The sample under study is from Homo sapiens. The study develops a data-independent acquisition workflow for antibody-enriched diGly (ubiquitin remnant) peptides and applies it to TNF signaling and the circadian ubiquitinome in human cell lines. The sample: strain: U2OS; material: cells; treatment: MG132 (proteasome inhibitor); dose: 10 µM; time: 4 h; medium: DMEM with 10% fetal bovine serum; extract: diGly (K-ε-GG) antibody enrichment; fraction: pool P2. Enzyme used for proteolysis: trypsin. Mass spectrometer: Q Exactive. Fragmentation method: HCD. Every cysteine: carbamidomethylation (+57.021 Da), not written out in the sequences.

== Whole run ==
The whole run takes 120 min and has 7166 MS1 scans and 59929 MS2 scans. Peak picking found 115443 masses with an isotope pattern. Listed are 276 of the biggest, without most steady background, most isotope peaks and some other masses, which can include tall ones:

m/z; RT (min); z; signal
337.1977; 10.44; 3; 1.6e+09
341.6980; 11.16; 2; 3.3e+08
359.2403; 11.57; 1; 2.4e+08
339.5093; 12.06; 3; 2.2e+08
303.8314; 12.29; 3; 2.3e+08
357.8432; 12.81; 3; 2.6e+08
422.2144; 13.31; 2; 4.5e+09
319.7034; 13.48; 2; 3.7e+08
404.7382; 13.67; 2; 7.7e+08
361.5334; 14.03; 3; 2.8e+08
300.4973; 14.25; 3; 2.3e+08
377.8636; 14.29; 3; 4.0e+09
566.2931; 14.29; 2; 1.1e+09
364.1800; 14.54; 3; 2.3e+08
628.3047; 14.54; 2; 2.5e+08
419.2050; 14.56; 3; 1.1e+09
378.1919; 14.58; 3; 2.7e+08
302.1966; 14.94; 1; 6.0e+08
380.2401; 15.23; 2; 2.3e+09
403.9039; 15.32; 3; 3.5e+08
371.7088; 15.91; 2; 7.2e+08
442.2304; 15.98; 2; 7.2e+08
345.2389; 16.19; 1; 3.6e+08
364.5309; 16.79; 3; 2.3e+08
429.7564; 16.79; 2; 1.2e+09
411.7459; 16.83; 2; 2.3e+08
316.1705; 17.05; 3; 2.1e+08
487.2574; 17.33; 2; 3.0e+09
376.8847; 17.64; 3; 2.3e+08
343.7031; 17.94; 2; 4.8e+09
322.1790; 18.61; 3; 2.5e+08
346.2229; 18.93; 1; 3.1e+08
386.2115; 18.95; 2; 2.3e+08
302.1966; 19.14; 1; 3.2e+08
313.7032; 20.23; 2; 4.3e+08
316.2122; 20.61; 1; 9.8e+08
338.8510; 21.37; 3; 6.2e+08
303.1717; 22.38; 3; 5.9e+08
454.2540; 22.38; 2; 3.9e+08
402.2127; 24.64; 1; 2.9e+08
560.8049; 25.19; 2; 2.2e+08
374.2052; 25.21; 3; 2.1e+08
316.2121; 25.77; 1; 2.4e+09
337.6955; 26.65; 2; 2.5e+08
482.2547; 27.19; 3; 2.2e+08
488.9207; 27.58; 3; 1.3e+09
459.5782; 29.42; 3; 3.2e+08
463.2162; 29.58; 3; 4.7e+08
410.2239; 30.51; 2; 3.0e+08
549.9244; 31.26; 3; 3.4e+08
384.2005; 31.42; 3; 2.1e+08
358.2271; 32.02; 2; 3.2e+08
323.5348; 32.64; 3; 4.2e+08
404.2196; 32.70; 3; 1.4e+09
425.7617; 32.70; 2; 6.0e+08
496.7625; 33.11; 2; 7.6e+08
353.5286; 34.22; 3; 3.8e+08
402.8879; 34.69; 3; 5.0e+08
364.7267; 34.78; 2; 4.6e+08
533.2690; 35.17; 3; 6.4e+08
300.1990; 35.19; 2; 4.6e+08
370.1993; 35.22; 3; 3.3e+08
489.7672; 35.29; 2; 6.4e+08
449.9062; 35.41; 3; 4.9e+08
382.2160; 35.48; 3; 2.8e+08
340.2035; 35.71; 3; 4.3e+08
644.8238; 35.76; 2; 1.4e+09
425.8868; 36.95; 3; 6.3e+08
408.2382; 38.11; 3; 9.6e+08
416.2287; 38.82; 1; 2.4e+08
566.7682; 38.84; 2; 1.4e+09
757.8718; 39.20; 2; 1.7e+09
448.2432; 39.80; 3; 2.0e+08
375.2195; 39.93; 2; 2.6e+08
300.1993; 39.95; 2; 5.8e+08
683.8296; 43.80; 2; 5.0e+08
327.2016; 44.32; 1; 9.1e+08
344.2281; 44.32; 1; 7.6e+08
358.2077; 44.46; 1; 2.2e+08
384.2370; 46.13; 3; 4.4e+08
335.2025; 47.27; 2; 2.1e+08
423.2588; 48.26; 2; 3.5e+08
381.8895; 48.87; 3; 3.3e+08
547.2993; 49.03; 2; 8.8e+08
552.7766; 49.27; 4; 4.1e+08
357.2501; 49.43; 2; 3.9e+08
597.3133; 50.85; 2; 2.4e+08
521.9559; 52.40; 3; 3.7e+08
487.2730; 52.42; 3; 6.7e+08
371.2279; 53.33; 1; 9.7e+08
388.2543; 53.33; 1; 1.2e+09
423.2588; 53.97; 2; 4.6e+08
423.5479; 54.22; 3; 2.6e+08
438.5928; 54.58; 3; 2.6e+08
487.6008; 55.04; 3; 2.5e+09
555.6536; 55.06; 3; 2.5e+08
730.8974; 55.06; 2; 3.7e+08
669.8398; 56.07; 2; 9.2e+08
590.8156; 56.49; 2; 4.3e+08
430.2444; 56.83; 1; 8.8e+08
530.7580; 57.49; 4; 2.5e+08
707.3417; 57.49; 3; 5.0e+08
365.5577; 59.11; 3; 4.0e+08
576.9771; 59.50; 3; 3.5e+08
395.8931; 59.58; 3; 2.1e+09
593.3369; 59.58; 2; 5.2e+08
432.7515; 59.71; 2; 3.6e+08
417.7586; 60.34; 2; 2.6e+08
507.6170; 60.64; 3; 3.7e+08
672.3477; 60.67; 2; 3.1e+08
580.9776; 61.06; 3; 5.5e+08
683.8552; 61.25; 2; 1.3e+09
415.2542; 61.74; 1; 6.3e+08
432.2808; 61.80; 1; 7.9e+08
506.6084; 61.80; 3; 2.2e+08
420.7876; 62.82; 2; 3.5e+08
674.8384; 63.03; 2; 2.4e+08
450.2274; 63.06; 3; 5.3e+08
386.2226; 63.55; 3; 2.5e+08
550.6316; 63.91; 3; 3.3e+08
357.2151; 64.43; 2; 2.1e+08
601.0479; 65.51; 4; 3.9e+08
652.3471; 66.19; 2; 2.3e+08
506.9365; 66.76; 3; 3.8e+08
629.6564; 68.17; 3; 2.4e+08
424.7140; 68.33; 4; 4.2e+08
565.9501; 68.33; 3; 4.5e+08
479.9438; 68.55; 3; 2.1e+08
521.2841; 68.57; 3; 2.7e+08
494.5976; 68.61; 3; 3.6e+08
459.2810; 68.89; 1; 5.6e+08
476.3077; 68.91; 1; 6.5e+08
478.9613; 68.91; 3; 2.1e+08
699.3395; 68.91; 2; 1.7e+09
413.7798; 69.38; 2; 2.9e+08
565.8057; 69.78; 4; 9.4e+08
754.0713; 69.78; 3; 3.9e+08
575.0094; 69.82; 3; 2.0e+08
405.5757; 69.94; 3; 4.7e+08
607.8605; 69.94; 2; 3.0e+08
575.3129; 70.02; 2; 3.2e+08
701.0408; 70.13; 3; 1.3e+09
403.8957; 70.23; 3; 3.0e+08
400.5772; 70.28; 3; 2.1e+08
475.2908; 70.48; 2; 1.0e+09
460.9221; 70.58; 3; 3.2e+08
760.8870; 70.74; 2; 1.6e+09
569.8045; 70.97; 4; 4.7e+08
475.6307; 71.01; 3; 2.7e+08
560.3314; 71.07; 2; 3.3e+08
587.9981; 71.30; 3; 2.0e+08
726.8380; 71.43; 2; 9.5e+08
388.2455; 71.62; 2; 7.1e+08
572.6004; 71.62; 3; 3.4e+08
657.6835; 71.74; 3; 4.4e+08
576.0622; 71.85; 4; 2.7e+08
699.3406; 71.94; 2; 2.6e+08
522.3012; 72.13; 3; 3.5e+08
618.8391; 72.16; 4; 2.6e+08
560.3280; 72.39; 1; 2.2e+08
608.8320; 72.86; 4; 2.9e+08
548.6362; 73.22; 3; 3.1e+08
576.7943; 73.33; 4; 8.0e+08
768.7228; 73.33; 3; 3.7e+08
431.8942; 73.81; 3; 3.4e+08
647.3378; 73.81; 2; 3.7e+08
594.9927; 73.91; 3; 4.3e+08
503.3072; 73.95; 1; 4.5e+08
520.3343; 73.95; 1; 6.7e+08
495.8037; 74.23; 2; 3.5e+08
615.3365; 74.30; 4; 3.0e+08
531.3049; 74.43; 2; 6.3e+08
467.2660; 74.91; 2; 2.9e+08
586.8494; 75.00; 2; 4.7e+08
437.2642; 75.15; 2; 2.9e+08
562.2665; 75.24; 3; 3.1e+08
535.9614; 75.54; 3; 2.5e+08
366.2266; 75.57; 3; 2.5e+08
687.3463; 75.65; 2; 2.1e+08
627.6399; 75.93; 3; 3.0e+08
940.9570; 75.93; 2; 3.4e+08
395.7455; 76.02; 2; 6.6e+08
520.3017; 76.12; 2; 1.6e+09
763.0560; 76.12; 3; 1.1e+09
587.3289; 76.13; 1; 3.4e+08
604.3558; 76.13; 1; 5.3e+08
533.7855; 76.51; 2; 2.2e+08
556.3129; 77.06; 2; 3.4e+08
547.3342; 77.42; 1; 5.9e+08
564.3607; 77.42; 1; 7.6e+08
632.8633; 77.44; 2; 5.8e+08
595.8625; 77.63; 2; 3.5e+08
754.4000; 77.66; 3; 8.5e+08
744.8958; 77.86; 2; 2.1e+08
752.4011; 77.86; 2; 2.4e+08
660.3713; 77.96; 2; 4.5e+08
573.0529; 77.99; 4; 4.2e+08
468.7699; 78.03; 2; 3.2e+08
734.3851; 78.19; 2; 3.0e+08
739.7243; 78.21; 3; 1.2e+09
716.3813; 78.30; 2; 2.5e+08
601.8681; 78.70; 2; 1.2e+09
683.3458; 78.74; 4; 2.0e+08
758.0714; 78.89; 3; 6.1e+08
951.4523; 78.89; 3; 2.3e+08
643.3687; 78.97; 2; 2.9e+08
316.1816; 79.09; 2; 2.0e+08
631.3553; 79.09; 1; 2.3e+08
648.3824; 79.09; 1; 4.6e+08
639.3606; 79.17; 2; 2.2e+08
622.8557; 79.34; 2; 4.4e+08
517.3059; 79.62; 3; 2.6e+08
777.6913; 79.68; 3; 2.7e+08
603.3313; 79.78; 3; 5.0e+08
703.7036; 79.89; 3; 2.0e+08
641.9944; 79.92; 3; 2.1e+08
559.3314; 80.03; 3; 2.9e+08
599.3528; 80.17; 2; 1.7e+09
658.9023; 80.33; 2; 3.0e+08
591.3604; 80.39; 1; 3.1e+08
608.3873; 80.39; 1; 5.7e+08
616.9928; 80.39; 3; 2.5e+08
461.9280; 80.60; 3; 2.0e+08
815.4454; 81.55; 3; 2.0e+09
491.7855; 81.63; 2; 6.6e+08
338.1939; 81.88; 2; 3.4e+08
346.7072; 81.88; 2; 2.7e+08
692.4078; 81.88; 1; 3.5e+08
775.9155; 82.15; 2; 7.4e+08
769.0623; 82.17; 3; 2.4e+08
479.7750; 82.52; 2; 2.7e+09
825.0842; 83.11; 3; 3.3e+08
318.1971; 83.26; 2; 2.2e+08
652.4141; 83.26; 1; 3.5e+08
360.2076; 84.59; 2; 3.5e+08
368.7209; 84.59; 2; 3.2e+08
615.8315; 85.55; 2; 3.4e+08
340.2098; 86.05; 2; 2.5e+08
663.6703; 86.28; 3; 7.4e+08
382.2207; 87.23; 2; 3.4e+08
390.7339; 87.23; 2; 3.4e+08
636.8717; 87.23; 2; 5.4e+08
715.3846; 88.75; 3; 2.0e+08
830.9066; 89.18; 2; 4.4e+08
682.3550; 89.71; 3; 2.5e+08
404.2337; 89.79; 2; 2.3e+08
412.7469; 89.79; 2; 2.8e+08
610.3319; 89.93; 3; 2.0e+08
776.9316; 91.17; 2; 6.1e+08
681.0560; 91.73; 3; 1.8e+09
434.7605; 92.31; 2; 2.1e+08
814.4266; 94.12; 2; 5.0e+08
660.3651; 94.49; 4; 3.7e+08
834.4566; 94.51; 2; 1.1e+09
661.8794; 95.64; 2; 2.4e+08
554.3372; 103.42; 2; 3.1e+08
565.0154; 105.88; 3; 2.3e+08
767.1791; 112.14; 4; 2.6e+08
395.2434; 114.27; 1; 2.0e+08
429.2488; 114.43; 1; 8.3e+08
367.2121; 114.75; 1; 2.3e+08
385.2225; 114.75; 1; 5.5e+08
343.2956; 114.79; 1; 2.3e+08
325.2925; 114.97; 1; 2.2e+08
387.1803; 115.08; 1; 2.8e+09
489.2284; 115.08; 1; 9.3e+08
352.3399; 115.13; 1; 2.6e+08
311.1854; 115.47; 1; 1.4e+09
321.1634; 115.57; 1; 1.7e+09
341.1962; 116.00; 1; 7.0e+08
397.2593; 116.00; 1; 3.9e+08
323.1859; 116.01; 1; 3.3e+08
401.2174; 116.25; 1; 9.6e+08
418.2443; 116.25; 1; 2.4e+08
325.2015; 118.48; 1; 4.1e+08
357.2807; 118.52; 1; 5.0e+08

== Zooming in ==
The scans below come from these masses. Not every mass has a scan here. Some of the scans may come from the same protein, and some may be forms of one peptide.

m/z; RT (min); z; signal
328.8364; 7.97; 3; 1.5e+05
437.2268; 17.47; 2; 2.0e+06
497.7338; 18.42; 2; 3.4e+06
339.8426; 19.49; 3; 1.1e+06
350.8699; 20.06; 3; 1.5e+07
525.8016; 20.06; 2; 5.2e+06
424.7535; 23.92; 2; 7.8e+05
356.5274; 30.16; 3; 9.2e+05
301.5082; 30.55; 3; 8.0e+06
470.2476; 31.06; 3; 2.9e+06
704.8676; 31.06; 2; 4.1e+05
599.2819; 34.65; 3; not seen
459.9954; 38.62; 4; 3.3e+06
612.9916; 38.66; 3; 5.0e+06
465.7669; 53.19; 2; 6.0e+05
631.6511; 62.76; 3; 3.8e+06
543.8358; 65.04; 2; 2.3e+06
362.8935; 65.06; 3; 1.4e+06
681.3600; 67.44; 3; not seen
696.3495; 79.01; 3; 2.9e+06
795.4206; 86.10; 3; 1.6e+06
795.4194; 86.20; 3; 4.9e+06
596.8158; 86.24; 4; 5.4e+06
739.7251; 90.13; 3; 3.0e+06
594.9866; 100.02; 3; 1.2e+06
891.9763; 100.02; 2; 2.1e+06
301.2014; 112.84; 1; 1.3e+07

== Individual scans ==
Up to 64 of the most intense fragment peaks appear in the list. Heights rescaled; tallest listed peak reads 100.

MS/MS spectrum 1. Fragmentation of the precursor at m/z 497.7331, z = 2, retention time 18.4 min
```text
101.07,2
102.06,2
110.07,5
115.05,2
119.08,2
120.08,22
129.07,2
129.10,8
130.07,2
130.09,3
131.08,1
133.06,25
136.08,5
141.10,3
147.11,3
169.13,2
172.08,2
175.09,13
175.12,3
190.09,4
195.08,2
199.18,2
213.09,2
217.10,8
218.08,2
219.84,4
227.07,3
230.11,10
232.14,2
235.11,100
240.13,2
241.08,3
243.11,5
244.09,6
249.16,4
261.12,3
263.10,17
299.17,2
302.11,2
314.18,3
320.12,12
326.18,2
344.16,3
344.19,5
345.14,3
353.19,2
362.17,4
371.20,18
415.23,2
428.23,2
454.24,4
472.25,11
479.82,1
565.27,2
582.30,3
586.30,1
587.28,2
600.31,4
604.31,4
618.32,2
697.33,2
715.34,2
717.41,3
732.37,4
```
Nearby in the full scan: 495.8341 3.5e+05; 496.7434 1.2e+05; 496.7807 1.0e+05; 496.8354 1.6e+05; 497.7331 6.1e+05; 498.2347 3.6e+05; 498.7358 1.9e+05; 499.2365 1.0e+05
Marked peaks: 133.06 (y1 +N); 261.12 (y2 +Q); 362.17 (y3 +T); 604.31 (y4 +K[GG]); 732.37 (y6 +GA); 263.10 (b2 +DF); 320.12 (b3 +G); 115.05 (y1-H2O); 243.11 (y2-H2O); 244.09 (y2-NH3); 344.16 (y3-H2O); 345.14 (y3-NH3); 586.30 (y4-H2O); 587.28 (y4-NH3); 715.34 (y6-NH3); 302.11 (b3-H2O); 235.11 (a2); 129.07 (GA internal); 230.11 (TQ internal); 314.18 (AK[GG] internal); 326.18 (K[GG]T-H2O internal); 344.19 (K[GG]T internal); 371.20 (GAK[GG] internal); 415.23 (AK[GG]T internal); 454.24 (K[GG]TQ-H2O internal); 472.25 (K[GG]TQ internal); 101.07 (immonium Q); 120.08 (immonium F)
Assignment: DFGAK[GG]TQN
How sure: 0.99
From: Probable ATP-dependent RNA helicase DDX5 (DDX5, P17844)

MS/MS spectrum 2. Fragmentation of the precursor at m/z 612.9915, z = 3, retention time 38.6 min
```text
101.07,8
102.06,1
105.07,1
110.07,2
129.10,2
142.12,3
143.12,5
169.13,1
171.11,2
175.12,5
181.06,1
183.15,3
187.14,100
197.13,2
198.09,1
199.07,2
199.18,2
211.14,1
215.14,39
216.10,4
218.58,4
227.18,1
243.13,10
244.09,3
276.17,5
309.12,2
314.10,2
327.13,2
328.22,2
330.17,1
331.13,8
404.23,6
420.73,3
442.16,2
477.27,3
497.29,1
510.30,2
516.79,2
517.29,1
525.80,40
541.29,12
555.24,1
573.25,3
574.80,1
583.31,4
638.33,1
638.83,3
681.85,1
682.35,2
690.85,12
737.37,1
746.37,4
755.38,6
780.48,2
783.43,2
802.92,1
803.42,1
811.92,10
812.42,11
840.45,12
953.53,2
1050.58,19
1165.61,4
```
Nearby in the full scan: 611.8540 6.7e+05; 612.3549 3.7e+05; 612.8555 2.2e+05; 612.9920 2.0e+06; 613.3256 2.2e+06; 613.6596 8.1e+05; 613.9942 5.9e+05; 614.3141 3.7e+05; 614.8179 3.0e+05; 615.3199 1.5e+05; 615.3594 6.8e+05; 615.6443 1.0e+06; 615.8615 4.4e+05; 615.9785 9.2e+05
Marked peaks: 175.12 (y1 +R); 276.17 (y2 +T); 404.23 (y3 +Q); 541.29 (y4 +H); 783.43 (y5 +K[GG]); 840.45 (y6 +G); 420.73 (y6++); 953.53 (y7 +L); 477.27 (y7++); 1050.58 (y8 +P); 525.80 (y8++); 1165.61 (y9 +D); 583.31 (y9++); 690.85 (y11++ +SQ); 755.38 (y12++ +E); 811.92 (y13++ +L); 215.14 (b2 +TI); 328.22 (b3 +L); 516.79 (y8-H2O++); 517.29 (y8-NH3++); 574.80 (y9-NH3++); 638.33 (y10-H2O++); 638.83 (y10-NH3++); 681.85 (y11-H2O++); 682.35 (y11-NH3++); 746.37 (y12-H2O++); 802.92 (y13-H2O++); 197.13 (b2-H2O); 187.14 (a2); 143.12 (LG-CO internal); 171.11 (LG internal); 183.15 (PL-CO internal); 198.09 (SQ-H2O internal); 199.18 (IL-CO internal); 211.14 (PL internal); 216.10 (SQ internal); 227.18 (IL internal); 243.13 (LE internal); 244.09 (QD internal); 330.17 (LES internal); 331.13 (SQD internal); 510.30 (PLGK[GG] internal); 101.07 (immonium Q); 102.06 (immonium E); 110.07 (immonium H); 803.42 (y13-H2O++ isotope); 812.42 (y13++ isotope)
Assignment: TILESQDPLGK[GG]HQTR
How sure: 0.99
From: tRNA pseudouridine synthase-like 1 (PUSL1, Q8N0Z8)

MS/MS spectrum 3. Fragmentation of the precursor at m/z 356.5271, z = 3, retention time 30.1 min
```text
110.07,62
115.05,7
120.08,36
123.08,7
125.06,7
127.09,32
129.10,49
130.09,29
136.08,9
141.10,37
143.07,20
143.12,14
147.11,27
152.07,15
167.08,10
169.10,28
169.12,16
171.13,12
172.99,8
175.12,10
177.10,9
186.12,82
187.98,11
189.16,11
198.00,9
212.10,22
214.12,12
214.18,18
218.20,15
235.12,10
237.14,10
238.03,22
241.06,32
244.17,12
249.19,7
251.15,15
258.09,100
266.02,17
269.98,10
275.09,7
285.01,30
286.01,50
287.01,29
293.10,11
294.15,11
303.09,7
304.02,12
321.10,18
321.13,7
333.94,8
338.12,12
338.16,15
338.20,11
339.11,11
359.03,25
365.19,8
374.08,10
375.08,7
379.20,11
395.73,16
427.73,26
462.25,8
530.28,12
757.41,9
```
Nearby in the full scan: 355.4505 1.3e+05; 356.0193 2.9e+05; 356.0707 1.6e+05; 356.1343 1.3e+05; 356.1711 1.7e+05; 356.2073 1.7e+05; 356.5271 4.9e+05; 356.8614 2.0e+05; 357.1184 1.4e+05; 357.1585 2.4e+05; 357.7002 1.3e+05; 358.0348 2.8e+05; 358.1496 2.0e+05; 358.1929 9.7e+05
Marked peaks: 147.11 (y1 +K); 294.15 (y2 +M[Oxidation]); 530.28 (y4 +HV); 757.41 (y6 +NL); 379.20 (y6++); 427.73 (y7++ +P); 214.12 (b2 +NV); 129.10 (y1-H2O); 130.09 (y1-NH3); 395.73 (y7-CH4SO++); 186.12 (a2); 365.19 (NLH internal); 462.25 (PNLH internal); 110.07 (immonium H)
Assignment: NVPNLHVM[Oxidation]K
How sure: 0.99
From: Small ribosomal subunit protein eS10 (RPS10, P46783) (or a close relative)

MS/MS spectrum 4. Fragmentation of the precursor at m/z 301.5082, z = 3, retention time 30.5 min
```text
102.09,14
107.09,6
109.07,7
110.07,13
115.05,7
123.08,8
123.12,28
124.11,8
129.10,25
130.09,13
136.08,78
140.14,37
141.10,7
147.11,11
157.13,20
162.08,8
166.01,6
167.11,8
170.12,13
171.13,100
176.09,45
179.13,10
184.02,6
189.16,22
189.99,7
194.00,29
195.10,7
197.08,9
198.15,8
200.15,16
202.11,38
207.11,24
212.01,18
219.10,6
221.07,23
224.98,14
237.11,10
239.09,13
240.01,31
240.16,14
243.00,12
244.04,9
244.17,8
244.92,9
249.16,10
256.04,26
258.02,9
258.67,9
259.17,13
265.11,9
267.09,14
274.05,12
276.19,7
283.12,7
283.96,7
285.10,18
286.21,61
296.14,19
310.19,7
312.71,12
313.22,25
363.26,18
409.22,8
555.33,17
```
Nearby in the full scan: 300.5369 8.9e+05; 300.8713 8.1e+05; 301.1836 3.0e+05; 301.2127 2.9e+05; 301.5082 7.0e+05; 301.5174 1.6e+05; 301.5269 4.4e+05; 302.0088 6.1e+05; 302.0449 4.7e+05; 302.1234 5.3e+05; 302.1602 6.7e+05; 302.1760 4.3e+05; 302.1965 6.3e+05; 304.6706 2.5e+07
Marked peaks: nothing assigned
Assignment: unassigned

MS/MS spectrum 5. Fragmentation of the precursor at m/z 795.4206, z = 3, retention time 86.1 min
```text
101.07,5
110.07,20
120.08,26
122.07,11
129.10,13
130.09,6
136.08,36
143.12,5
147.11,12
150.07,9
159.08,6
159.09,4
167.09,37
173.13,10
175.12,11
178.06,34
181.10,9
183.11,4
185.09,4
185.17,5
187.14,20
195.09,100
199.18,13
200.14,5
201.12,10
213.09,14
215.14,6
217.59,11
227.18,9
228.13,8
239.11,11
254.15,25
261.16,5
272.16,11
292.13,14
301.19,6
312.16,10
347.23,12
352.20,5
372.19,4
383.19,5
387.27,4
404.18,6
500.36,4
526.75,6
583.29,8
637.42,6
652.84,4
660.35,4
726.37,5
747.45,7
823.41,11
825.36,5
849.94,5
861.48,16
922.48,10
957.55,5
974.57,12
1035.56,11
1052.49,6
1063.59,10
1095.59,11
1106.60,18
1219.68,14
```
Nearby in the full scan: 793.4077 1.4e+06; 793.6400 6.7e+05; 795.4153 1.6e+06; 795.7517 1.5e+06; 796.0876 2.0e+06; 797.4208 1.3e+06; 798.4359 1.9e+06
Marked peaks: 147.11 (y1 +K); 261.16 (y2 +N); 660.35 (y5 +RDQ); 823.41 (y6 +Y); 922.48 (y7 +V); 1035.56 (y8 +L); 1106.60 (y9 +A); 1219.68 (y10 +L); 1095.59 (y19++); 195.09 (b2 +GH); 825.36 (b8); 1052.49 (b10 +LN); 526.75 (b10++); 583.29 (b11++ +I); 129.10 (y1-H2O); 130.09 (y1-NH3); 372.19 (y3-NH3); 1063.59 (y19-CH4SO++); 404.18 (b8-H2O++); 167.09 (a2); 185.09 (PD-CO internal); 199.18 (IL-CO internal); 200.14 (LN-CO internal); 213.09 (PD internal); 227.18 (IL internal); 228.13 (LN internal); 254.15 (VAT-H2O internal); 272.16 (VAT internal); 312.16 (PDV internal); 383.19 (PDVA internal); 101.07 (immonium Q); 110.07 (immonium H); 136.08 (immonium Y)
Assignment: GHPDVATM[Oxidation]LNILALVYRDQNK
How sure: 0.99
From: Kinesin light chain 4 (KLC4, Q9NSK0)

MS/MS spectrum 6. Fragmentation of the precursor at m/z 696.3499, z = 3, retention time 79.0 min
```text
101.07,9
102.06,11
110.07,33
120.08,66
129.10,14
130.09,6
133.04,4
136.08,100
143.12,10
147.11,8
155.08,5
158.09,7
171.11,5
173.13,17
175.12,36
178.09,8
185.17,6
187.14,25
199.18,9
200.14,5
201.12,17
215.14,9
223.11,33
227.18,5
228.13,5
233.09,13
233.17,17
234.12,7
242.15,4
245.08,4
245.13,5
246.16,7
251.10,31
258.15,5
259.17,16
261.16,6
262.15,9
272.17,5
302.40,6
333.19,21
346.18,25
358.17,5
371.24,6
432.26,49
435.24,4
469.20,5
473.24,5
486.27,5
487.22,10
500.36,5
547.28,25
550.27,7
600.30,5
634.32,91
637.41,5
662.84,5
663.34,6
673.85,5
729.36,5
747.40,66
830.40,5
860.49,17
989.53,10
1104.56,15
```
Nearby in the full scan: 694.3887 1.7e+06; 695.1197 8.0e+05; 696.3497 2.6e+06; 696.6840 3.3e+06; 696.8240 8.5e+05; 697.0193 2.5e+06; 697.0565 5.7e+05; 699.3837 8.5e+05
Marked peaks: 175.12 (y1 +R); 262.15 (y2 +S); 333.19 (y3 +A); 432.26 (y4 +V); 547.28 (y5 +D); 634.32 (y6 +S); 747.40 (y7 +L); 860.49 (y8 +I); 989.53 (y9 +E); 1104.56 (y10 +D); 673.85 (y11++ +K[GG]); 251.10 (b2 +YS); 158.09 (y1-NH3); 245.13 (y2-NH3); 486.27 (y9-H2O++); 233.09 (b2-H2O); 346.18 (b3-H2O); 223.11 (a2); 143.12 (VA-CO internal); 171.11 (VA internal); 173.13 (SI-CO internal); 199.18 (IL-CO internal); 201.12 (SI internal); 227.18 (IL internal); 233.17 (IF-CO internal); 245.08 (DE internal); 258.15 (VAS internal); 261.16 (IF internal); 358.17 (K[GG]D internal); 469.20 (EK[GG]D-H2O internal); 473.24 (TEK[GG] internal); 487.22 (EK[GG]D internal); 600.30 (K[GG]DEI internal); 102.06 (immonium E); 120.08 (immonium F); 136.08 (immonium Y)
Assignment: YSIFTEK[GG]DEILSDVASR
How sure: 0.99
From: Cysteine protease ATG4B (ATG4B, Q9Y4P1)

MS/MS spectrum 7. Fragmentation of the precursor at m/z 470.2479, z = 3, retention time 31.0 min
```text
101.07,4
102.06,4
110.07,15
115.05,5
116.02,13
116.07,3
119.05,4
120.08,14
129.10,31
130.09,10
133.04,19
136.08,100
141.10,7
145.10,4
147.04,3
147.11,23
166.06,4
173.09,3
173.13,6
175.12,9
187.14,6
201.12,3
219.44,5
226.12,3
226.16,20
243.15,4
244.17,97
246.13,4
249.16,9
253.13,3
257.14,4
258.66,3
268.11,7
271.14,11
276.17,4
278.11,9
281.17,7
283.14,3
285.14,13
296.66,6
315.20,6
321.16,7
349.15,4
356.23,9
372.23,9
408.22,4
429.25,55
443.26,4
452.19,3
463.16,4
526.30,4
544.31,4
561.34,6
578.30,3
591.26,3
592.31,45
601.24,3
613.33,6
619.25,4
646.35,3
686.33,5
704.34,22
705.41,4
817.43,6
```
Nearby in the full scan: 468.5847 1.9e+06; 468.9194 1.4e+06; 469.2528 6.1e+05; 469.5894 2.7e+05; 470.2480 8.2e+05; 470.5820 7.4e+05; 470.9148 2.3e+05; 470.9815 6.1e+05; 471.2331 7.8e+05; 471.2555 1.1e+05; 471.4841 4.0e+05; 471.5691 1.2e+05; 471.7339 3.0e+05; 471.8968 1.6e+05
Marked peaks: 147.11 (y1 +K); 244.17 (y2 +P); 315.20 (y3 +A); 372.23 (y4 +G); 429.25 (y5 +G); 592.31 (y6 +Y); 296.66 (y6++); 356.23 (b2 +LK[GG]); 443.26 (b3 +S); 544.31 (b4 +T); 704.34 (b5 +C); 817.43 (b6 +I); 129.10 (y1-H2O); 130.09 (y1-NH3); 226.16 (y2-H2O); 526.30 (b4-H2O); 686.33 (b5-H2O); 115.05 (GG internal); 226.12 (GAP internal); 278.11 (YGG internal); 283.14 (GGAP internal); 349.15 (YGGA internal); 591.26 (K[GG]STC internal); 133.04 (immonium C(cam)); 136.08 (immonium Y)
Assignment: LK[GG]STCIYGGAPK
How sure: 0.98
From: Probable ATP-dependent RNA helicase DDX5 (DDX5, P17844) (or a close relative)

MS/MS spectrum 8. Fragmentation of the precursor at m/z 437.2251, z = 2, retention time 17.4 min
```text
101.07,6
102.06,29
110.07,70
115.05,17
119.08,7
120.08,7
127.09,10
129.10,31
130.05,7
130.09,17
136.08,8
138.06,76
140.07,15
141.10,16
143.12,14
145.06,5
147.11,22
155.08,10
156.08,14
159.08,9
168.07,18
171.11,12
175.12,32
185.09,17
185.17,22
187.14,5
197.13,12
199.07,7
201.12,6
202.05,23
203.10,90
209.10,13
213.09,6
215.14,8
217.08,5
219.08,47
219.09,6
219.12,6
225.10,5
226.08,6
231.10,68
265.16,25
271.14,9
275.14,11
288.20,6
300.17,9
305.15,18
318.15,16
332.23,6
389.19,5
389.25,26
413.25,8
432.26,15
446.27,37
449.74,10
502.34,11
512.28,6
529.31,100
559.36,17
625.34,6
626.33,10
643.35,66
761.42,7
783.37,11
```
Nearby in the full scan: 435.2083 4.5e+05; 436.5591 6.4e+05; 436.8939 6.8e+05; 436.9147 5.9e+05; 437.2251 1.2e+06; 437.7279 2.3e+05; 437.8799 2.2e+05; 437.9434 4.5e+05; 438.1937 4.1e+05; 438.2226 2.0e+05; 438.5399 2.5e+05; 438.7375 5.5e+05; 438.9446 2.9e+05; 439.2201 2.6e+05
Marked peaks: 175.12 (y1 +R); 288.20 (y2 +I); 432.26 (y4 +GS); 529.31 (y5 +P); 265.16 (y5++); 643.35 (y6 +N); 231.10 (b2 +TE); 512.28 (y5-NH3); 625.34 (y6-H2O); 626.33 (y6-NH3); 213.09 (b2-H2O); 203.10 (a2); 102.06 (immonium E)
Assignment: TENPGSIR
How sure: 0.99
From: Tuftelin (TUFT1, Q9NNX1)

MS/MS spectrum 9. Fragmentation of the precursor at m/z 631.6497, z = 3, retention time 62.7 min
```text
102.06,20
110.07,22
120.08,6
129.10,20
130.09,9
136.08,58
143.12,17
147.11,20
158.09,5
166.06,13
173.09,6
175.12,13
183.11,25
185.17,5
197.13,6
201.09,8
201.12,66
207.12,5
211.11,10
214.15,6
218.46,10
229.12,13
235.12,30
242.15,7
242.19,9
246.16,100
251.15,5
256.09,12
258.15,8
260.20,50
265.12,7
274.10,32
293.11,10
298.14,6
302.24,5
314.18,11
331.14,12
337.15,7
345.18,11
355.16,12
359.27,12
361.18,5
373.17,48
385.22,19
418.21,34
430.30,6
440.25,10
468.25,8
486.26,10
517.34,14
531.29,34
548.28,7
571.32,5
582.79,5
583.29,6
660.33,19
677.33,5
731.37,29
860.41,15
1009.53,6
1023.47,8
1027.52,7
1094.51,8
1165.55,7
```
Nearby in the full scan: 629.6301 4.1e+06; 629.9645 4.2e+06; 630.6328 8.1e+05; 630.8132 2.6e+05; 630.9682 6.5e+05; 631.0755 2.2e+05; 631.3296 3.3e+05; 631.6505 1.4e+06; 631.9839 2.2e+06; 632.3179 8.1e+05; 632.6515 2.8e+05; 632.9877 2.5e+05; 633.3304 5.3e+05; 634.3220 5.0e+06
Marked peaks: 175.12 (y1 +R); 246.16 (y2 +A); 361.18 (y3 +D); 418.21 (y4 +G); 531.29 (y5 +L); 660.33 (y6 +E); 731.37 (y7 +A); 860.41 (y8 +E); 1023.47 (y9 +Y); 1094.51 (y10 +A); 1165.55 (y11 +A); 229.12 (b2 +EV); 373.17 (b4 +SG); 486.26 (b5 +I); 158.09 (y1-NH3); 211.11 (b2-H2O); 298.14 (b3-H2O); 355.16 (b4-H2O); 468.25 (b5-H2O); 102.06 (a1); 201.12 (a2); 345.18 (a4); 173.09 (EA-CO internal); 201.09 (EA internal); 258.15 (SGI internal); 265.12 (YE-CO internal); 293.11 (YE internal); 314.18 (K[GG]A internal); 385.22 (K[GG]AA internal); 548.28 (K[GG]AAY internal); 136.08 (immonium Y)
Assignment: EVSGIK[GG]AAYEAELGDAR
How sure: 0.99
From: Prelamin-A/C (LMNA, P02545)

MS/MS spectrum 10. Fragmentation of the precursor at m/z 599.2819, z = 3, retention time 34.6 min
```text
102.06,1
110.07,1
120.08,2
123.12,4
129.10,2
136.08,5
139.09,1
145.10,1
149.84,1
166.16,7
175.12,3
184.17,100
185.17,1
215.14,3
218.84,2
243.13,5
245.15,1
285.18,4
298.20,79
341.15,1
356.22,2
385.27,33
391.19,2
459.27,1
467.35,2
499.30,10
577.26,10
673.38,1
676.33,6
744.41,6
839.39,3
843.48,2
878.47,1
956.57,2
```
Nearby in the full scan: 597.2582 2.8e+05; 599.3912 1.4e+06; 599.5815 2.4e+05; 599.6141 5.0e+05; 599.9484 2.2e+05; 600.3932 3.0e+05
Marked peaks: nothing assigned
Assignment: no confident match

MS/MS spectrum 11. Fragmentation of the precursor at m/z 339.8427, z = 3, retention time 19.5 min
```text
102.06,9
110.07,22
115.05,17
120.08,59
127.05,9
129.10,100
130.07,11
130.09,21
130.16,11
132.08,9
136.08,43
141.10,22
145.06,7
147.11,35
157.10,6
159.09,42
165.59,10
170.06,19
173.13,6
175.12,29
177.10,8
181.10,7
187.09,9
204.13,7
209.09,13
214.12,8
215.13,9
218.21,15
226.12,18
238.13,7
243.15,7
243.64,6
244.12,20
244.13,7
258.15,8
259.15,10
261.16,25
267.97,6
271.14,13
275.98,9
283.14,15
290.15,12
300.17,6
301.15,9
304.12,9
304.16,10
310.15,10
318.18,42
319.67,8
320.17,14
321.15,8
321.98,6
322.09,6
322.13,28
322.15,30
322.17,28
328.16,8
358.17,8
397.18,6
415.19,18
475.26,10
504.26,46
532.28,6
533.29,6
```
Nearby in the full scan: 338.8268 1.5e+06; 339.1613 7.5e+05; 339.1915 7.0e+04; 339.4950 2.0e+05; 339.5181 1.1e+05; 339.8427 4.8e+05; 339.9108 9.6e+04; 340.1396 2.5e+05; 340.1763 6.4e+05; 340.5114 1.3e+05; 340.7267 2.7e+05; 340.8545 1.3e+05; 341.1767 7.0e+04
Marked peaks: 147.11 (y1 +K); 261.16 (y2 +N); 318.18 (y3 +G); 504.26 (y4 +W); 358.17 (b2 +DK[GG]); 415.19 (b3 +G); 129.10 (y1-H2O); 130.09 (y1-NH3); 243.15 (y2-H2O); 244.13 (y2-NH3); 300.17 (y3-H2O); 301.15 (y3-NH3); 244.12 (y4-NH3++); 322.17 (y6-NH3++); 397.18 (b3-H2O); 159.09 (immonium W)
Assignment: DK[GG]GVWGNK
How sure: 0.99
From: BTB/POZ domain-containing protein KCTD9 (KCTD9, Q7L273)

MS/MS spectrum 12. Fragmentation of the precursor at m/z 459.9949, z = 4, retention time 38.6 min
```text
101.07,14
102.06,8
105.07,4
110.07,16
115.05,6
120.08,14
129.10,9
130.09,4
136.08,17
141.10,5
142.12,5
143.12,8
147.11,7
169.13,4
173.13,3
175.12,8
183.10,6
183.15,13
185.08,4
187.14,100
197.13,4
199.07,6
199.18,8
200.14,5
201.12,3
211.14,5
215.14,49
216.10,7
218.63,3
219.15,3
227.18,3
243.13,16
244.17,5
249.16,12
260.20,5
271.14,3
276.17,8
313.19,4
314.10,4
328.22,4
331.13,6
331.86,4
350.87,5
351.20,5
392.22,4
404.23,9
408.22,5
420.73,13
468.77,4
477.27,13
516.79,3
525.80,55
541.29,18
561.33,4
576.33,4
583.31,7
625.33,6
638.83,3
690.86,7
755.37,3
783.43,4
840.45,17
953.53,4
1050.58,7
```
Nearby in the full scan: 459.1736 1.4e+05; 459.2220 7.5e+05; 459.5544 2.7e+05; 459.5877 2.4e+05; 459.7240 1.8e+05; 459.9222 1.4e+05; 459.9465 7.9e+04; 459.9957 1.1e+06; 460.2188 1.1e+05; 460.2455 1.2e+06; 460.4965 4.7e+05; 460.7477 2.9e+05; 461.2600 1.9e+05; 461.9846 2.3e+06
The same neutral mass as scan 2, in a different charge state and at about the same time. Recurring here: scan 2's y6++, y7, y7++, y8, y8++, y9++, y11++ and y12++.
Marked peaks: 175.12 (y1 +R); 276.17 (y2 +T); 404.23 (y3 +Q); 541.29 (y4 +H); 271.14 (y4++); 783.43 (y5 +K[GG]); 392.22 (y5++); 840.45 (y6 +G); 420.73 (y6++); 953.53 (y7 +L); 477.27 (y7++); 1050.58 (y8 +P); 525.80 (y8++); 350.87 (y8+++); 583.31 (y9++ +D); 690.86 (y11++ +SQ); 755.37 (y12++ +E); 215.14 (b2 +TI); 328.22 (b3 +L); 516.79 (y8-H2O++); 638.83 (y10-NH3++); 197.13 (b2-H2O); 187.14 (a2); 183.15 (PL-CO internal); 199.18 (IL-CO internal); 211.14 (PL internal); 216.10 (SQ internal); 227.18 (IL internal); 243.13 (LE internal); 331.13 (SQD internal); 101.07 (immonium Q); 102.06 (immonium E); 110.07 (immonium H); 351.20 (y8+++ isotope)
Assignment: TILESQDPLGK[GG]HQTR
How sure: 0.99
From: tRNA pseudouridine synthase-like 1 (PUSL1, Q8N0Z8)

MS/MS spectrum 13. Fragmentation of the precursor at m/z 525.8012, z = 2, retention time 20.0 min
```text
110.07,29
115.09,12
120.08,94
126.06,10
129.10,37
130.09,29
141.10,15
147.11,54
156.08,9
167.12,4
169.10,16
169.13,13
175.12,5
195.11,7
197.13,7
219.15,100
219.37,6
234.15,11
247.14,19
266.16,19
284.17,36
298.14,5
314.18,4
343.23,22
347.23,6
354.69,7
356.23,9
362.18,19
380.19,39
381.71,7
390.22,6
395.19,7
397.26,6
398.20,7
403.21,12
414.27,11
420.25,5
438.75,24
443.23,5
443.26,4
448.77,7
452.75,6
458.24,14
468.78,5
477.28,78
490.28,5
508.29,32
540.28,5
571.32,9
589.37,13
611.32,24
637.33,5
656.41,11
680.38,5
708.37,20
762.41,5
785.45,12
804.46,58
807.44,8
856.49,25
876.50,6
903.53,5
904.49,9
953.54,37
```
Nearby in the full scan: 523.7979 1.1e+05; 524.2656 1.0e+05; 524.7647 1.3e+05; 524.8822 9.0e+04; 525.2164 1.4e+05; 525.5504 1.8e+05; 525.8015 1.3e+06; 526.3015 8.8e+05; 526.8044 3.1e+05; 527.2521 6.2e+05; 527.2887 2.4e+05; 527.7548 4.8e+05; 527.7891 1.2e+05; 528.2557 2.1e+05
Marked peaks: 147.11 (y1 +K); 234.15 (y2 +S); 347.23 (y3 +I); 589.37 (y4 +K[GG]); 804.46 (y6 +SQ); 903.53 (y7 +V); 247.14 (b2 +FV); 904.49 (b7); 452.75 (b7++); 129.10 (y1-H2O); 130.09 (y1-NH3); 443.26 (y7-H2O++); 219.15 (a2); 876.50 (a7); 458.24 (SQK[GG] internal); 571.32 (SQK[GG]I internal); 120.08 (immonium F)
Assignment: FVSQK[GG]ISK
How sure: 0.99
From: Nucleoporin Nup43 (NUP43, Q8NFH3)

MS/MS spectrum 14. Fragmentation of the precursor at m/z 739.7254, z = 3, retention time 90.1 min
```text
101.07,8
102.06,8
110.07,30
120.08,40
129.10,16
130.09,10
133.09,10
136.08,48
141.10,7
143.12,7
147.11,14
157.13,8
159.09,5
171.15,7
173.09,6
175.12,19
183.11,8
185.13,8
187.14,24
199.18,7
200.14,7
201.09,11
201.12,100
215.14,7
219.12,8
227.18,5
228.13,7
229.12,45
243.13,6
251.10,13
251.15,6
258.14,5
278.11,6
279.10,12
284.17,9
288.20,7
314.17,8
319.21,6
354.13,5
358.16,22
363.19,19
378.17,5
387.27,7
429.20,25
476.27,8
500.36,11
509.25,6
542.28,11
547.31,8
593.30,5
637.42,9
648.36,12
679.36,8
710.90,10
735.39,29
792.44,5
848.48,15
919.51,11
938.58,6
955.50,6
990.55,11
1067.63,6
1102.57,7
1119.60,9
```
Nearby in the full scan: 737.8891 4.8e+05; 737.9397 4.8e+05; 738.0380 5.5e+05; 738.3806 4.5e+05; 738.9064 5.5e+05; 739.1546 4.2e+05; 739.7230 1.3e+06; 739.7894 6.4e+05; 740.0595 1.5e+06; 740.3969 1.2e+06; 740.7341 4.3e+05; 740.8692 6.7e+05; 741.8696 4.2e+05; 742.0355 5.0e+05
Marked peaks: 147.11 (y1 +K); 363.19 (y3 +SE); 476.27 (y4 +L); 547.31 (y5 +A); 648.36 (y6 +T); 735.39 (y7 +S); 848.48 (y8 +L); 919.51 (y9 +A); 990.55 (y10 +A); 1119.60 (y11 +E); 229.12 (b2 +DL); 358.16 (b3 +E); 429.20 (b4 +A); 542.28 (b5 +L); 129.10 (y1-H2O); 130.09 (y1-NH3); 258.14 (y2-H2O); 173.09 (y3-H2O++); 1102.57 (y11-NH3); 201.12 (a2); 157.13 (AL-CO internal); 185.13 (AL internal); 199.18 (LL-CO internal); 200.14 (LN-CO internal); 201.09 (EA internal); 215.14 (LE-CO internal); 227.18 (LL internal); 228.13 (LN internal); 243.13 (LE internal); 314.17 (LEA internal); 102.06 (immonium E)
Assignment: DLEALLNSK[GG]EAALSTALSEK
How sure: 0.99
From: Prelamin-A/C (LMNA, P02545)

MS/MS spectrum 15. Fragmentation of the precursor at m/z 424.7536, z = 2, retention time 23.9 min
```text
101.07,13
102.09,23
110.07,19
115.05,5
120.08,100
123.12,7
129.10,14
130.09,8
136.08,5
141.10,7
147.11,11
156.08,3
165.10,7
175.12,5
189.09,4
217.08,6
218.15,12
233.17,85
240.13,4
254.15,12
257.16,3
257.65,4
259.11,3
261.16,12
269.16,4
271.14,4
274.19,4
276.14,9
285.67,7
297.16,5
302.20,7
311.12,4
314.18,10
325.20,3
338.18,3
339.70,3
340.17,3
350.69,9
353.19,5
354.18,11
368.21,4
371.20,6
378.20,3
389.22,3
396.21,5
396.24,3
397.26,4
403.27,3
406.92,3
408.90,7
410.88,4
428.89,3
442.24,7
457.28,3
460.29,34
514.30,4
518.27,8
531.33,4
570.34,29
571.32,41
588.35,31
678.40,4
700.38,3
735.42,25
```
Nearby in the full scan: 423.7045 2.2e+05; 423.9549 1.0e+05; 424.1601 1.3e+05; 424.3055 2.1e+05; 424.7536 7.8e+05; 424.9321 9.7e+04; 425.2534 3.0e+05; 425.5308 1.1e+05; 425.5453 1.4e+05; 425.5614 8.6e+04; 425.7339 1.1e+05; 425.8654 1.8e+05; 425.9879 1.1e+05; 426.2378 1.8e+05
Marked peaks: 147.11 (y1 +K); 460.29 (y5); 531.33 (y6 +A); 735.42 (y8 +FG); 368.21 (y8++); 261.16 (b2 +LF); 389.22 (b4 +GA); 588.35 (b6 +KA); 129.10 (y1-H2O); 130.09 (y1-NH3); 514.30 (y6-NH3); 257.65 (y6-NH3++); 371.20 (b4-H2O); 570.34 (b6-H2O); 571.32 (b6-NH3); 285.67 (b6-H2O++); 314.18 (b7-H2O++); 233.17 (a2); 115.05 (GG internal); 257.16 (GAK internal); 276.14 (FGA internal); 120.08 (immonium F)
Assignment: LFGAKAGGK
How sure: 0.99
From: Neuron navigator 3 (NAV3, Q8IVL0)

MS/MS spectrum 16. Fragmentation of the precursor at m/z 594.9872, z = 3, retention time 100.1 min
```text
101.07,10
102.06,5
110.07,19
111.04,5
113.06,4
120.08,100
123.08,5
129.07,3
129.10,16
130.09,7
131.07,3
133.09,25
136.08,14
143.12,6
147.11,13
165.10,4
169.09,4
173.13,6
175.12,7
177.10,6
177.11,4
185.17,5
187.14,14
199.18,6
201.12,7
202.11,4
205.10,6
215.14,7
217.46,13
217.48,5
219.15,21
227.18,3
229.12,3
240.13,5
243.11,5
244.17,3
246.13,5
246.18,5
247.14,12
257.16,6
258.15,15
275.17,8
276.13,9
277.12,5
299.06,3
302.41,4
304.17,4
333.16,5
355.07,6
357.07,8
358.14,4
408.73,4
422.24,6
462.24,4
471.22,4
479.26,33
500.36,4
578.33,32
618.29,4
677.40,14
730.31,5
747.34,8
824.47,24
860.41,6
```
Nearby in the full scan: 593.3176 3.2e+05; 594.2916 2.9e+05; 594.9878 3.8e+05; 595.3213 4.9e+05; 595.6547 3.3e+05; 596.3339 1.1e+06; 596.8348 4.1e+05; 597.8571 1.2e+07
Marked peaks: 147.11 (y1 +K); 275.17 (y2 +Q); 422.24 (y3 +F); 479.26 (y4 +G); 240.13 (y4++); 578.33 (y5 +V); 677.40 (y6 +V); 824.47 (y7 +F); 229.12 (b2 +LD); 471.22 (b4 +NQ); 618.29 (b5 +F); 747.34 (b6 +E); 860.41 (b7 +L); 129.10 (y1-H2O); 130.09 (y1-NH3); 257.16 (y2-H2O); 258.15 (y2-NH3); 462.24 (y4-NH3); 730.31 (b6-NH3); 201.12 (a2); 177.10 (GF-CO internal); 205.10 (GF internal); 219.15 (VF-CO internal); 243.11 (NQ internal); 247.14 (VF internal); 276.13 (QF internal); 277.12 (FE internal); 304.17 (VGF internal); 333.16 (GFQ internal); 358.14 (DNQ internal); 101.07 (immonium Q); 102.06 (immonium E); 120.08 (immonium F)
Assignment: LDNQFELVFVVGFQK
How sure: 0.99
From: Signal recognition particle receptor subunit alpha (SRPRA, P08240)

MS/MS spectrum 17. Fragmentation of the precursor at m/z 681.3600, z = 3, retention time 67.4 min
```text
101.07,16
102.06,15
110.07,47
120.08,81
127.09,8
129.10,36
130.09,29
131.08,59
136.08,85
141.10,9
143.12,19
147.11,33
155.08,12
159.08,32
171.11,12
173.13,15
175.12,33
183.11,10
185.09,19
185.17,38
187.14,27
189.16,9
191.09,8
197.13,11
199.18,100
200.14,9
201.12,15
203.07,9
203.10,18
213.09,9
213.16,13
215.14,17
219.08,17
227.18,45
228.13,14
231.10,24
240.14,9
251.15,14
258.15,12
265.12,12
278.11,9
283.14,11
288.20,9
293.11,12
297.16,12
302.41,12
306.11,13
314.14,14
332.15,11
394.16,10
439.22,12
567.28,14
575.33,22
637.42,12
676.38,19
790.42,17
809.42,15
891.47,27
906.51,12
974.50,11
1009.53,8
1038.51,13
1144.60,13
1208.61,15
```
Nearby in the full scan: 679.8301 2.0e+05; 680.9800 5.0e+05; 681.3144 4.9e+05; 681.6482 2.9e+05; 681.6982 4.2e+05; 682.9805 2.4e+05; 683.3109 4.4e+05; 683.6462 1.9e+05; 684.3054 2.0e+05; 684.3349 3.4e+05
Marked peaks: 175.12 (y1 +R); 575.33 (y4 +GK[GG]T); 676.38 (y5 +T); 790.42 (y6 +N); 1038.51 (y8 +M[Oxidation]T); 1208.61 (y10 +GI); 227.18 (b2 +LL); 974.50 (y8-CH4SO); 1144.60 (y10-CH4SO); 199.18 (a2); 314.14 (TTE-H2O internal); 332.15 (TTE internal); 394.16 (TEY internal); 102.06 (immonium E); 136.08 (immonium Y)
Assignment: LLTTEYLGIM[Oxidation]TNTGK[GG]TR
How sure: 0.99
From: LisH domain-containing protein ARMC9 (ARMC9, Q7Z3E5)

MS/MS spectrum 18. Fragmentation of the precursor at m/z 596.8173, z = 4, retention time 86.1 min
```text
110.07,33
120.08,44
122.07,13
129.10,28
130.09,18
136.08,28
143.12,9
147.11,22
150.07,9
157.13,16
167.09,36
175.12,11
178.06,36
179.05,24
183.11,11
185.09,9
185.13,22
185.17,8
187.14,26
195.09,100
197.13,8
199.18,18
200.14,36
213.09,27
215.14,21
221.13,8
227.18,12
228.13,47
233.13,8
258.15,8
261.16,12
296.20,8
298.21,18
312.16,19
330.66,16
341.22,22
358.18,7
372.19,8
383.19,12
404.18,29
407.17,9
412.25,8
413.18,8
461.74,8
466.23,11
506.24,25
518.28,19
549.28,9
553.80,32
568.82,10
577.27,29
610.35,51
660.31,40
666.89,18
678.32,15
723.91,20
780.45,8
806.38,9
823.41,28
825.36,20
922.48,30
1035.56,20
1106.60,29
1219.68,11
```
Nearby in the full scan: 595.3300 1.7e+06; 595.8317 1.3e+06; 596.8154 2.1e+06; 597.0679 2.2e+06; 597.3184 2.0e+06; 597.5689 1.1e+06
The same neutral mass as scan 5, at another charge and at about the same time. Shared peaks include that scan's b8, y1, y2, y6, y7, y8, y9 and y10.
Marked peaks: 147.11 (y1 +K); 261.16 (y2 +N); 823.41 (y6); 922.48 (y7 +V); 461.74 (y7++); 1035.56 (y8 +L); 518.28 (y8++); 1106.60 (y9 +A); 553.80 (y9++); 1219.68 (y10 +L); 610.35 (y10++); 666.89 (y11++ +I); 723.91 (y12++ +N); 780.45 (y13++ +L); 195.09 (b2 +GH); 407.17 (b4 +PD); 506.24 (b5 +V); 577.27 (b6 +A); 678.32 (b7 +T); 825.36 (b8 +M[Oxidation]); 413.18 (b8++); 129.10 (y1-H2O); 130.09 (y1-NH3); 372.19 (y3-NH3); 806.38 (y6-NH3); 660.31 (b7-H2O); 330.66 (b7-H2O++); 404.18 (b8-H2O++); 167.09 (a2); 549.28 (a6); 157.13 (LA-CO internal); 185.09 (PD-CO internal); 185.13 (LA internal); 199.18 (IL-CO internal); 200.14 (LN-CO internal); 213.09 (PD internal); 227.18 (IL internal); 228.13 (LN internal); 298.21 (ILA internal); 312.16 (PDV internal); 341.22 (LNI internal); 383.19 (PDVA internal); 412.25 (NILA internal); 110.07 (immonium H); 136.08 (immonium Y)
Assignment: GHPDVATM[Oxidation]LNILALVYRDQNK
How sure: 0.99
From: Kinesin light chain 4 (KLC4, Q9NSK0)

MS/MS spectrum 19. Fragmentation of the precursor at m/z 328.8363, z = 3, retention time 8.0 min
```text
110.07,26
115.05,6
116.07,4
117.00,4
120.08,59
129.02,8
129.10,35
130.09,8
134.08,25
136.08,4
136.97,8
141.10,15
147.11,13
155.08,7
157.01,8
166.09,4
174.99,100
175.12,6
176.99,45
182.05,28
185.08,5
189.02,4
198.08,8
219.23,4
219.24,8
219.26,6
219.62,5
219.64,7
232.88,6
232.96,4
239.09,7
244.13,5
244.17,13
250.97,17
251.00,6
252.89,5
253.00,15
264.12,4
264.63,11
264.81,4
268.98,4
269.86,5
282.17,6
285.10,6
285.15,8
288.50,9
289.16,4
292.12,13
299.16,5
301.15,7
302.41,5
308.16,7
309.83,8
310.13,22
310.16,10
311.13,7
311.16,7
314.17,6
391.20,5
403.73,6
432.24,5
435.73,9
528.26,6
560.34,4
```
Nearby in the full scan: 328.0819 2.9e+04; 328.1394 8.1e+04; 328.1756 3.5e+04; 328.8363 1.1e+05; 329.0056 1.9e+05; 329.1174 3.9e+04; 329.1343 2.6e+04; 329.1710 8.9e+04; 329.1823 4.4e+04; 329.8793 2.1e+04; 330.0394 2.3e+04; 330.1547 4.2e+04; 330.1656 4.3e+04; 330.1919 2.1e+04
Marked peaks: 147.11 (y1 +K); 244.17 (y2 +P); 391.20 (y3 +M[Oxidation]); 528.26 (y4 +H); 264.63 (y4++); 314.17 (y5++ +V); 129.10 (y1-H2O); 130.09 (y1-NH3); 282.17 (y5-CH4SO++); 110.07 (immonium H)
Assignment: K[GG]DVHM[Oxidation]PK
How sure: 0.90
From: Small ribosomal subunit protein eS10 (RPS10, P46783) (or a close relative)

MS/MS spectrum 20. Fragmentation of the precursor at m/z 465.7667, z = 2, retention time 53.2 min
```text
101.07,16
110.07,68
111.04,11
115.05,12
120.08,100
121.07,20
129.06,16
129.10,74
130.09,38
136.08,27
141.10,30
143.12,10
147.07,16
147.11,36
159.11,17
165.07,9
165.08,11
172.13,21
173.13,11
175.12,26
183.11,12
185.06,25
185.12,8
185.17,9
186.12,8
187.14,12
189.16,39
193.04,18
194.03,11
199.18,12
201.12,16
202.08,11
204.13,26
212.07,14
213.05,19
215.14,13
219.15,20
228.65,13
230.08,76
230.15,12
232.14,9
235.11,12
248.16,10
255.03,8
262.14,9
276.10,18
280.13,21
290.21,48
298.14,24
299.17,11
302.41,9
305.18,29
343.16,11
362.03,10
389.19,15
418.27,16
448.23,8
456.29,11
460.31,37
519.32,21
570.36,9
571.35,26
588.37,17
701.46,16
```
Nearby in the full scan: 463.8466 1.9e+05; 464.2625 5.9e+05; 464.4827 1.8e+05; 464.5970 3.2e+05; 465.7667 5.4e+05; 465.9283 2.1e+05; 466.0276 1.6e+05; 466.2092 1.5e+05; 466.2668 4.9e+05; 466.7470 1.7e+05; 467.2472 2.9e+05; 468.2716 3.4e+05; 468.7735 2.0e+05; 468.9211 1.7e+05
Marked peaks: nothing assigned
Assignment: none found

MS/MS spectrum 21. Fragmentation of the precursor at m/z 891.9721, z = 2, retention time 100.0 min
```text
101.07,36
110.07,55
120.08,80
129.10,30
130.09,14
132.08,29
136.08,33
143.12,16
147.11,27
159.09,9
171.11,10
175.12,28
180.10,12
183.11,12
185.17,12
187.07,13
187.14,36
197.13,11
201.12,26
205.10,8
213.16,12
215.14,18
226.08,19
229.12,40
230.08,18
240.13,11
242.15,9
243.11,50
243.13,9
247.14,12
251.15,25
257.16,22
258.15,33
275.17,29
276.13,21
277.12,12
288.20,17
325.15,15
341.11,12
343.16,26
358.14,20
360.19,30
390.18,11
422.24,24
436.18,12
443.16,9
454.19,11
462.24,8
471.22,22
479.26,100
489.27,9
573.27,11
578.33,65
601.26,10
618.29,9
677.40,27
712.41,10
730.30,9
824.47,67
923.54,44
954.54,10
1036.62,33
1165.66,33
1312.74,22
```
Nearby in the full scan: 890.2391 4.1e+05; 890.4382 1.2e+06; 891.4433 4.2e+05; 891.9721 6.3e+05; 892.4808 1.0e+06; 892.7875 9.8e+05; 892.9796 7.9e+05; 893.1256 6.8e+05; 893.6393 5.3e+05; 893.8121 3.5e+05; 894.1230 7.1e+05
Same neutral mass as scan 16, in a different charge state and at about the same time. Shared peaks include scan 16's b5, y1, y2, y3, y4, y5, y6 and y7.
Marked peaks: 147.11 (y1 +K); 275.17 (y2 +Q); 422.24 (y3 +F); 479.26 (y4 +G); 578.33 (y5 +V); 677.40 (y6 +V); 824.47 (y7 +F); 923.54 (y8 +V); 1036.62 (y9 +L); 1165.66 (y10 +E); 1312.74 (y11 +F); 229.12 (b2 +LD); 343.16 (b3 +N); 471.22 (b4 +Q); 618.29 (b5 +F); 129.10 (y1-H2O); 130.09 (y1-NH3); 257.16 (y2-H2O); 258.15 (y2-NH3); 462.24 (y4-NH3); 325.15 (b3-H2O); 454.19 (b4-NH3); 601.26 (b5-NH3); 730.30 (b6-NH3); 201.12 (a2); 185.17 (LV-CO internal); 205.10 (GF internal); 213.16 (LV internal); 215.14 (EL-CO internal); 230.08 (DN internal); 243.11 (NQ internal); 243.13 (EL internal); 247.14 (VF internal); 276.13 (QF internal); 277.12 (FE internal); 358.14 (DNQ internal); 390.18 (NQF internal); 489.27 (FELV internal); 101.07 (immonium Q); 120.08 (immonium F)
Assignment: LDNQFELVFVVGFQK
How sure: 0.99
From: Signal recognition particle receptor subunit alpha (SRPRA, P08240)

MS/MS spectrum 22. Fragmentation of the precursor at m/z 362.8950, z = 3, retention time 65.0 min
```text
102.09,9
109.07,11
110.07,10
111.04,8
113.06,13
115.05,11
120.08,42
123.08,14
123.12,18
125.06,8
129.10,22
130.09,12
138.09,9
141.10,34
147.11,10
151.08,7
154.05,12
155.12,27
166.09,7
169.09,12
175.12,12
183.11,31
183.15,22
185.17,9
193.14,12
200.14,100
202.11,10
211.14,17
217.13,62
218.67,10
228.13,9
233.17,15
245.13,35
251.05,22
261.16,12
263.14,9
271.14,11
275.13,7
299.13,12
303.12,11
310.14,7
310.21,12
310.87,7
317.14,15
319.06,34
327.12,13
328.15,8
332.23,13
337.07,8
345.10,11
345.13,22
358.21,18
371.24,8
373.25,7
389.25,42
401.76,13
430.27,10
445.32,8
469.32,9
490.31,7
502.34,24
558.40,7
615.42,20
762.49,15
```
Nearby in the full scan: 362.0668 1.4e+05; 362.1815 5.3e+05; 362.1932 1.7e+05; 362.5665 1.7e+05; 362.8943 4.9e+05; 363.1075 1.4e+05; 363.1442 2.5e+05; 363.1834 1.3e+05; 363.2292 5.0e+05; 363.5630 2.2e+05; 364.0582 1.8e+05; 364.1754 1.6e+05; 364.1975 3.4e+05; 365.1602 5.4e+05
Marked peaks: 147.11 (y1 +K); 389.25 (y2 +K[GG]); 502.34 (y3 +I); 615.42 (y4 +L); 762.49 (y5 +F); 430.27 (y6++ +P); 228.13 (b2 +NL); 129.10 (y1-H2O); 130.09 (y1-NH3); 371.24 (y2-H2O); 200.14 (a2); 358.21 (LPF internal); 469.32 (LIK[GG] internal); 120.08 (immonium F)
Assignment: NLPFLIK[GG]K
How sure: 0.95
From: Protein PAT1 homolog 1 (PATL1, Q86TB9)

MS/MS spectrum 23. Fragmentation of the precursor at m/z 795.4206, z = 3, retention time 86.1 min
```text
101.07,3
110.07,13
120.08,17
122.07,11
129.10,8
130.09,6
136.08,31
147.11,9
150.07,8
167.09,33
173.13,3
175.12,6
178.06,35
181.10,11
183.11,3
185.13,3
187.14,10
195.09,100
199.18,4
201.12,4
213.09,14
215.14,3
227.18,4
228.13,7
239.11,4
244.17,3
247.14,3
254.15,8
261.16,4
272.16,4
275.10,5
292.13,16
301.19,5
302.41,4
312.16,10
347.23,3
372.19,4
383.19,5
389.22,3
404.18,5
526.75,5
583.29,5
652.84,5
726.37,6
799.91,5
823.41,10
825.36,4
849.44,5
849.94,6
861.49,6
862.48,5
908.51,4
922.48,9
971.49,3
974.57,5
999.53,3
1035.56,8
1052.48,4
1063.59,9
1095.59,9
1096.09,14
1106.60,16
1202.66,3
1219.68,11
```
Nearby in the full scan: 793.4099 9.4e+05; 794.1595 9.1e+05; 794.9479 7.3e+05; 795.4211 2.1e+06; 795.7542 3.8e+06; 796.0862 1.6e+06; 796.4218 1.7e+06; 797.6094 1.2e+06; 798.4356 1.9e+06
The same precursor as scan 5 and at about the same time. Shared peaks include that scan's y1, y2, y6, y7, y8, y9, y10 and y19++.
Marked peaks: 147.11 (y1 +K); 261.16 (y2 +N); 389.22 (y3 +Q); 823.41 (y6 +YRD); 922.48 (y7 +V); 1035.56 (y8 +L); 1106.60 (y9 +A); 1219.68 (y10 +L); 1095.59 (y19++); 195.09 (b2 +GH); 825.36 (b8); 1052.48 (b10 +LN); 526.75 (b10++); 583.29 (b11++ +I); 129.10 (y1-H2O); 130.09 (y1-NH3); 372.19 (y3-NH3); 1202.66 (y10-NH3); 1063.59 (y19-CH4SO++); 404.18 (b8-H2O++); 167.09 (a2); 185.13 (LA internal); 199.18 (IL-CO internal); 213.09 (PD internal); 227.18 (IL internal); 228.13 (LN internal); 254.15 (VAT-H2O internal); 272.16 (VAT internal); 312.16 (PDV internal); 383.19 (PDVA internal); 101.07 (immonium Q); 110.07 (immonium H); 136.08 (immonium Y); 1096.09 (y19++ isotope)
Assignment: GHPDVATM[Oxidation]LNILALVYRDQNK
How sure: 0.99
From: Kinesin light chain 4 (KLC4, Q9NSK0)

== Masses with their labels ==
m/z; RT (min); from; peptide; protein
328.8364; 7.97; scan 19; K[GG]DVHM[Oxidation]PK; RPS10 (or a close relative)
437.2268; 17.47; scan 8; TENPGSIR; TUFT1
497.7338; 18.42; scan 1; DFGAK[GG]TQN; DDX5
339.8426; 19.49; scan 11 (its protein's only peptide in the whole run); DK[GG]GVWGNK; KCTD9 (rests on one peptide)
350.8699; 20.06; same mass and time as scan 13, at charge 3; FVSQK[GG]ISK; NUP43
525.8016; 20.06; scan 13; FVSQK[GG]ISK; NUP43
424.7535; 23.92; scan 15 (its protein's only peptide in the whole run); LFGAKAGGK; NAV3 (rests on one peptide)
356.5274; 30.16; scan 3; NVPNLHVM[Oxidation]K; RPS10 (or a close relative)
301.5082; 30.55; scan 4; not assigned; -
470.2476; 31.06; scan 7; LK[GG]STCIYGGAPK; DDX5 (or a close relative)
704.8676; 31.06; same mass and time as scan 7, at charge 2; LK[GG]STCIYGGAPK; DDX5 (or a close relative)
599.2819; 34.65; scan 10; not assigned; -
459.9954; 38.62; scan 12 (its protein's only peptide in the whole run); TILESQDPLGK[GG]HQTR; PUSL1 (rests on one peptide)
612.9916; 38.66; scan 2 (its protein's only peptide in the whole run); TILESQDPLGK[GG]HQTR; PUSL1 (rests on one peptide)
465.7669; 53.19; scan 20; not assigned; -
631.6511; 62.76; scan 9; EVSGIK[GG]AAYEAELGDAR; LMNA
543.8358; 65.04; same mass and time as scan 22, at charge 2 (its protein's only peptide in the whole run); NLPFLIK[GG]K; PATL1 (rests on one peptide)
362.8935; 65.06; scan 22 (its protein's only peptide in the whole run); NLPFLIK[GG]K; PATL1 (rests on one peptide)
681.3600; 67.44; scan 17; LLTTEYLGIM[Oxidation]TNTGK[GG]TR; ARMC9
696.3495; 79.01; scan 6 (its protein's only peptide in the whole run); YSIFTEK[GG]DEILSDVASR; ATG4B (rests on one peptide)
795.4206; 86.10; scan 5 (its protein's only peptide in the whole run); GHPDVATM[Oxidation]LNILALVYRDQNK; KLC4 (rests on one peptide)
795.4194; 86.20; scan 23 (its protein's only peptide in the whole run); GHPDVATM[Oxidation]LNILALVYRDQNK; KLC4 (rests on one peptide)
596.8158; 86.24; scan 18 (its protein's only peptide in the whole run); GHPDVATM[Oxidation]LNILALVYRDQNK; KLC4 (rests on one peptide)
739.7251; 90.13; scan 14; DLEALLNSK[GG]EAALSTALSEK; LMNA
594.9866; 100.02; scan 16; LDNQFELVFVVGFQK; SRPRA
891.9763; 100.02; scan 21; LDNQFELVFVVGFQK; SRPRA
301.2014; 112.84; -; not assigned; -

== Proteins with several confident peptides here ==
- Scans 1 and 7: 2 peptides of Probable ATP-dependent RNA helicase DDX5 (DDX5, P17844). These scans cover residues 196-207 and 525-532 of its 614 residues. 1 of the peptides could also come from a close relative.
- Scans 3 and 19: 2 peptides of Small ribosomal subunit protein eS10 (RPS10, P46783). These scans cover residues 25-31 and 39-47 of its 165 residues. Each could also come from a close relative.
- Scans 9 and 14: 2 peptides of Prelamin-A/C (LMNA, P02545). These scans cover residues 73-89 and 136-155 of its 664 residues.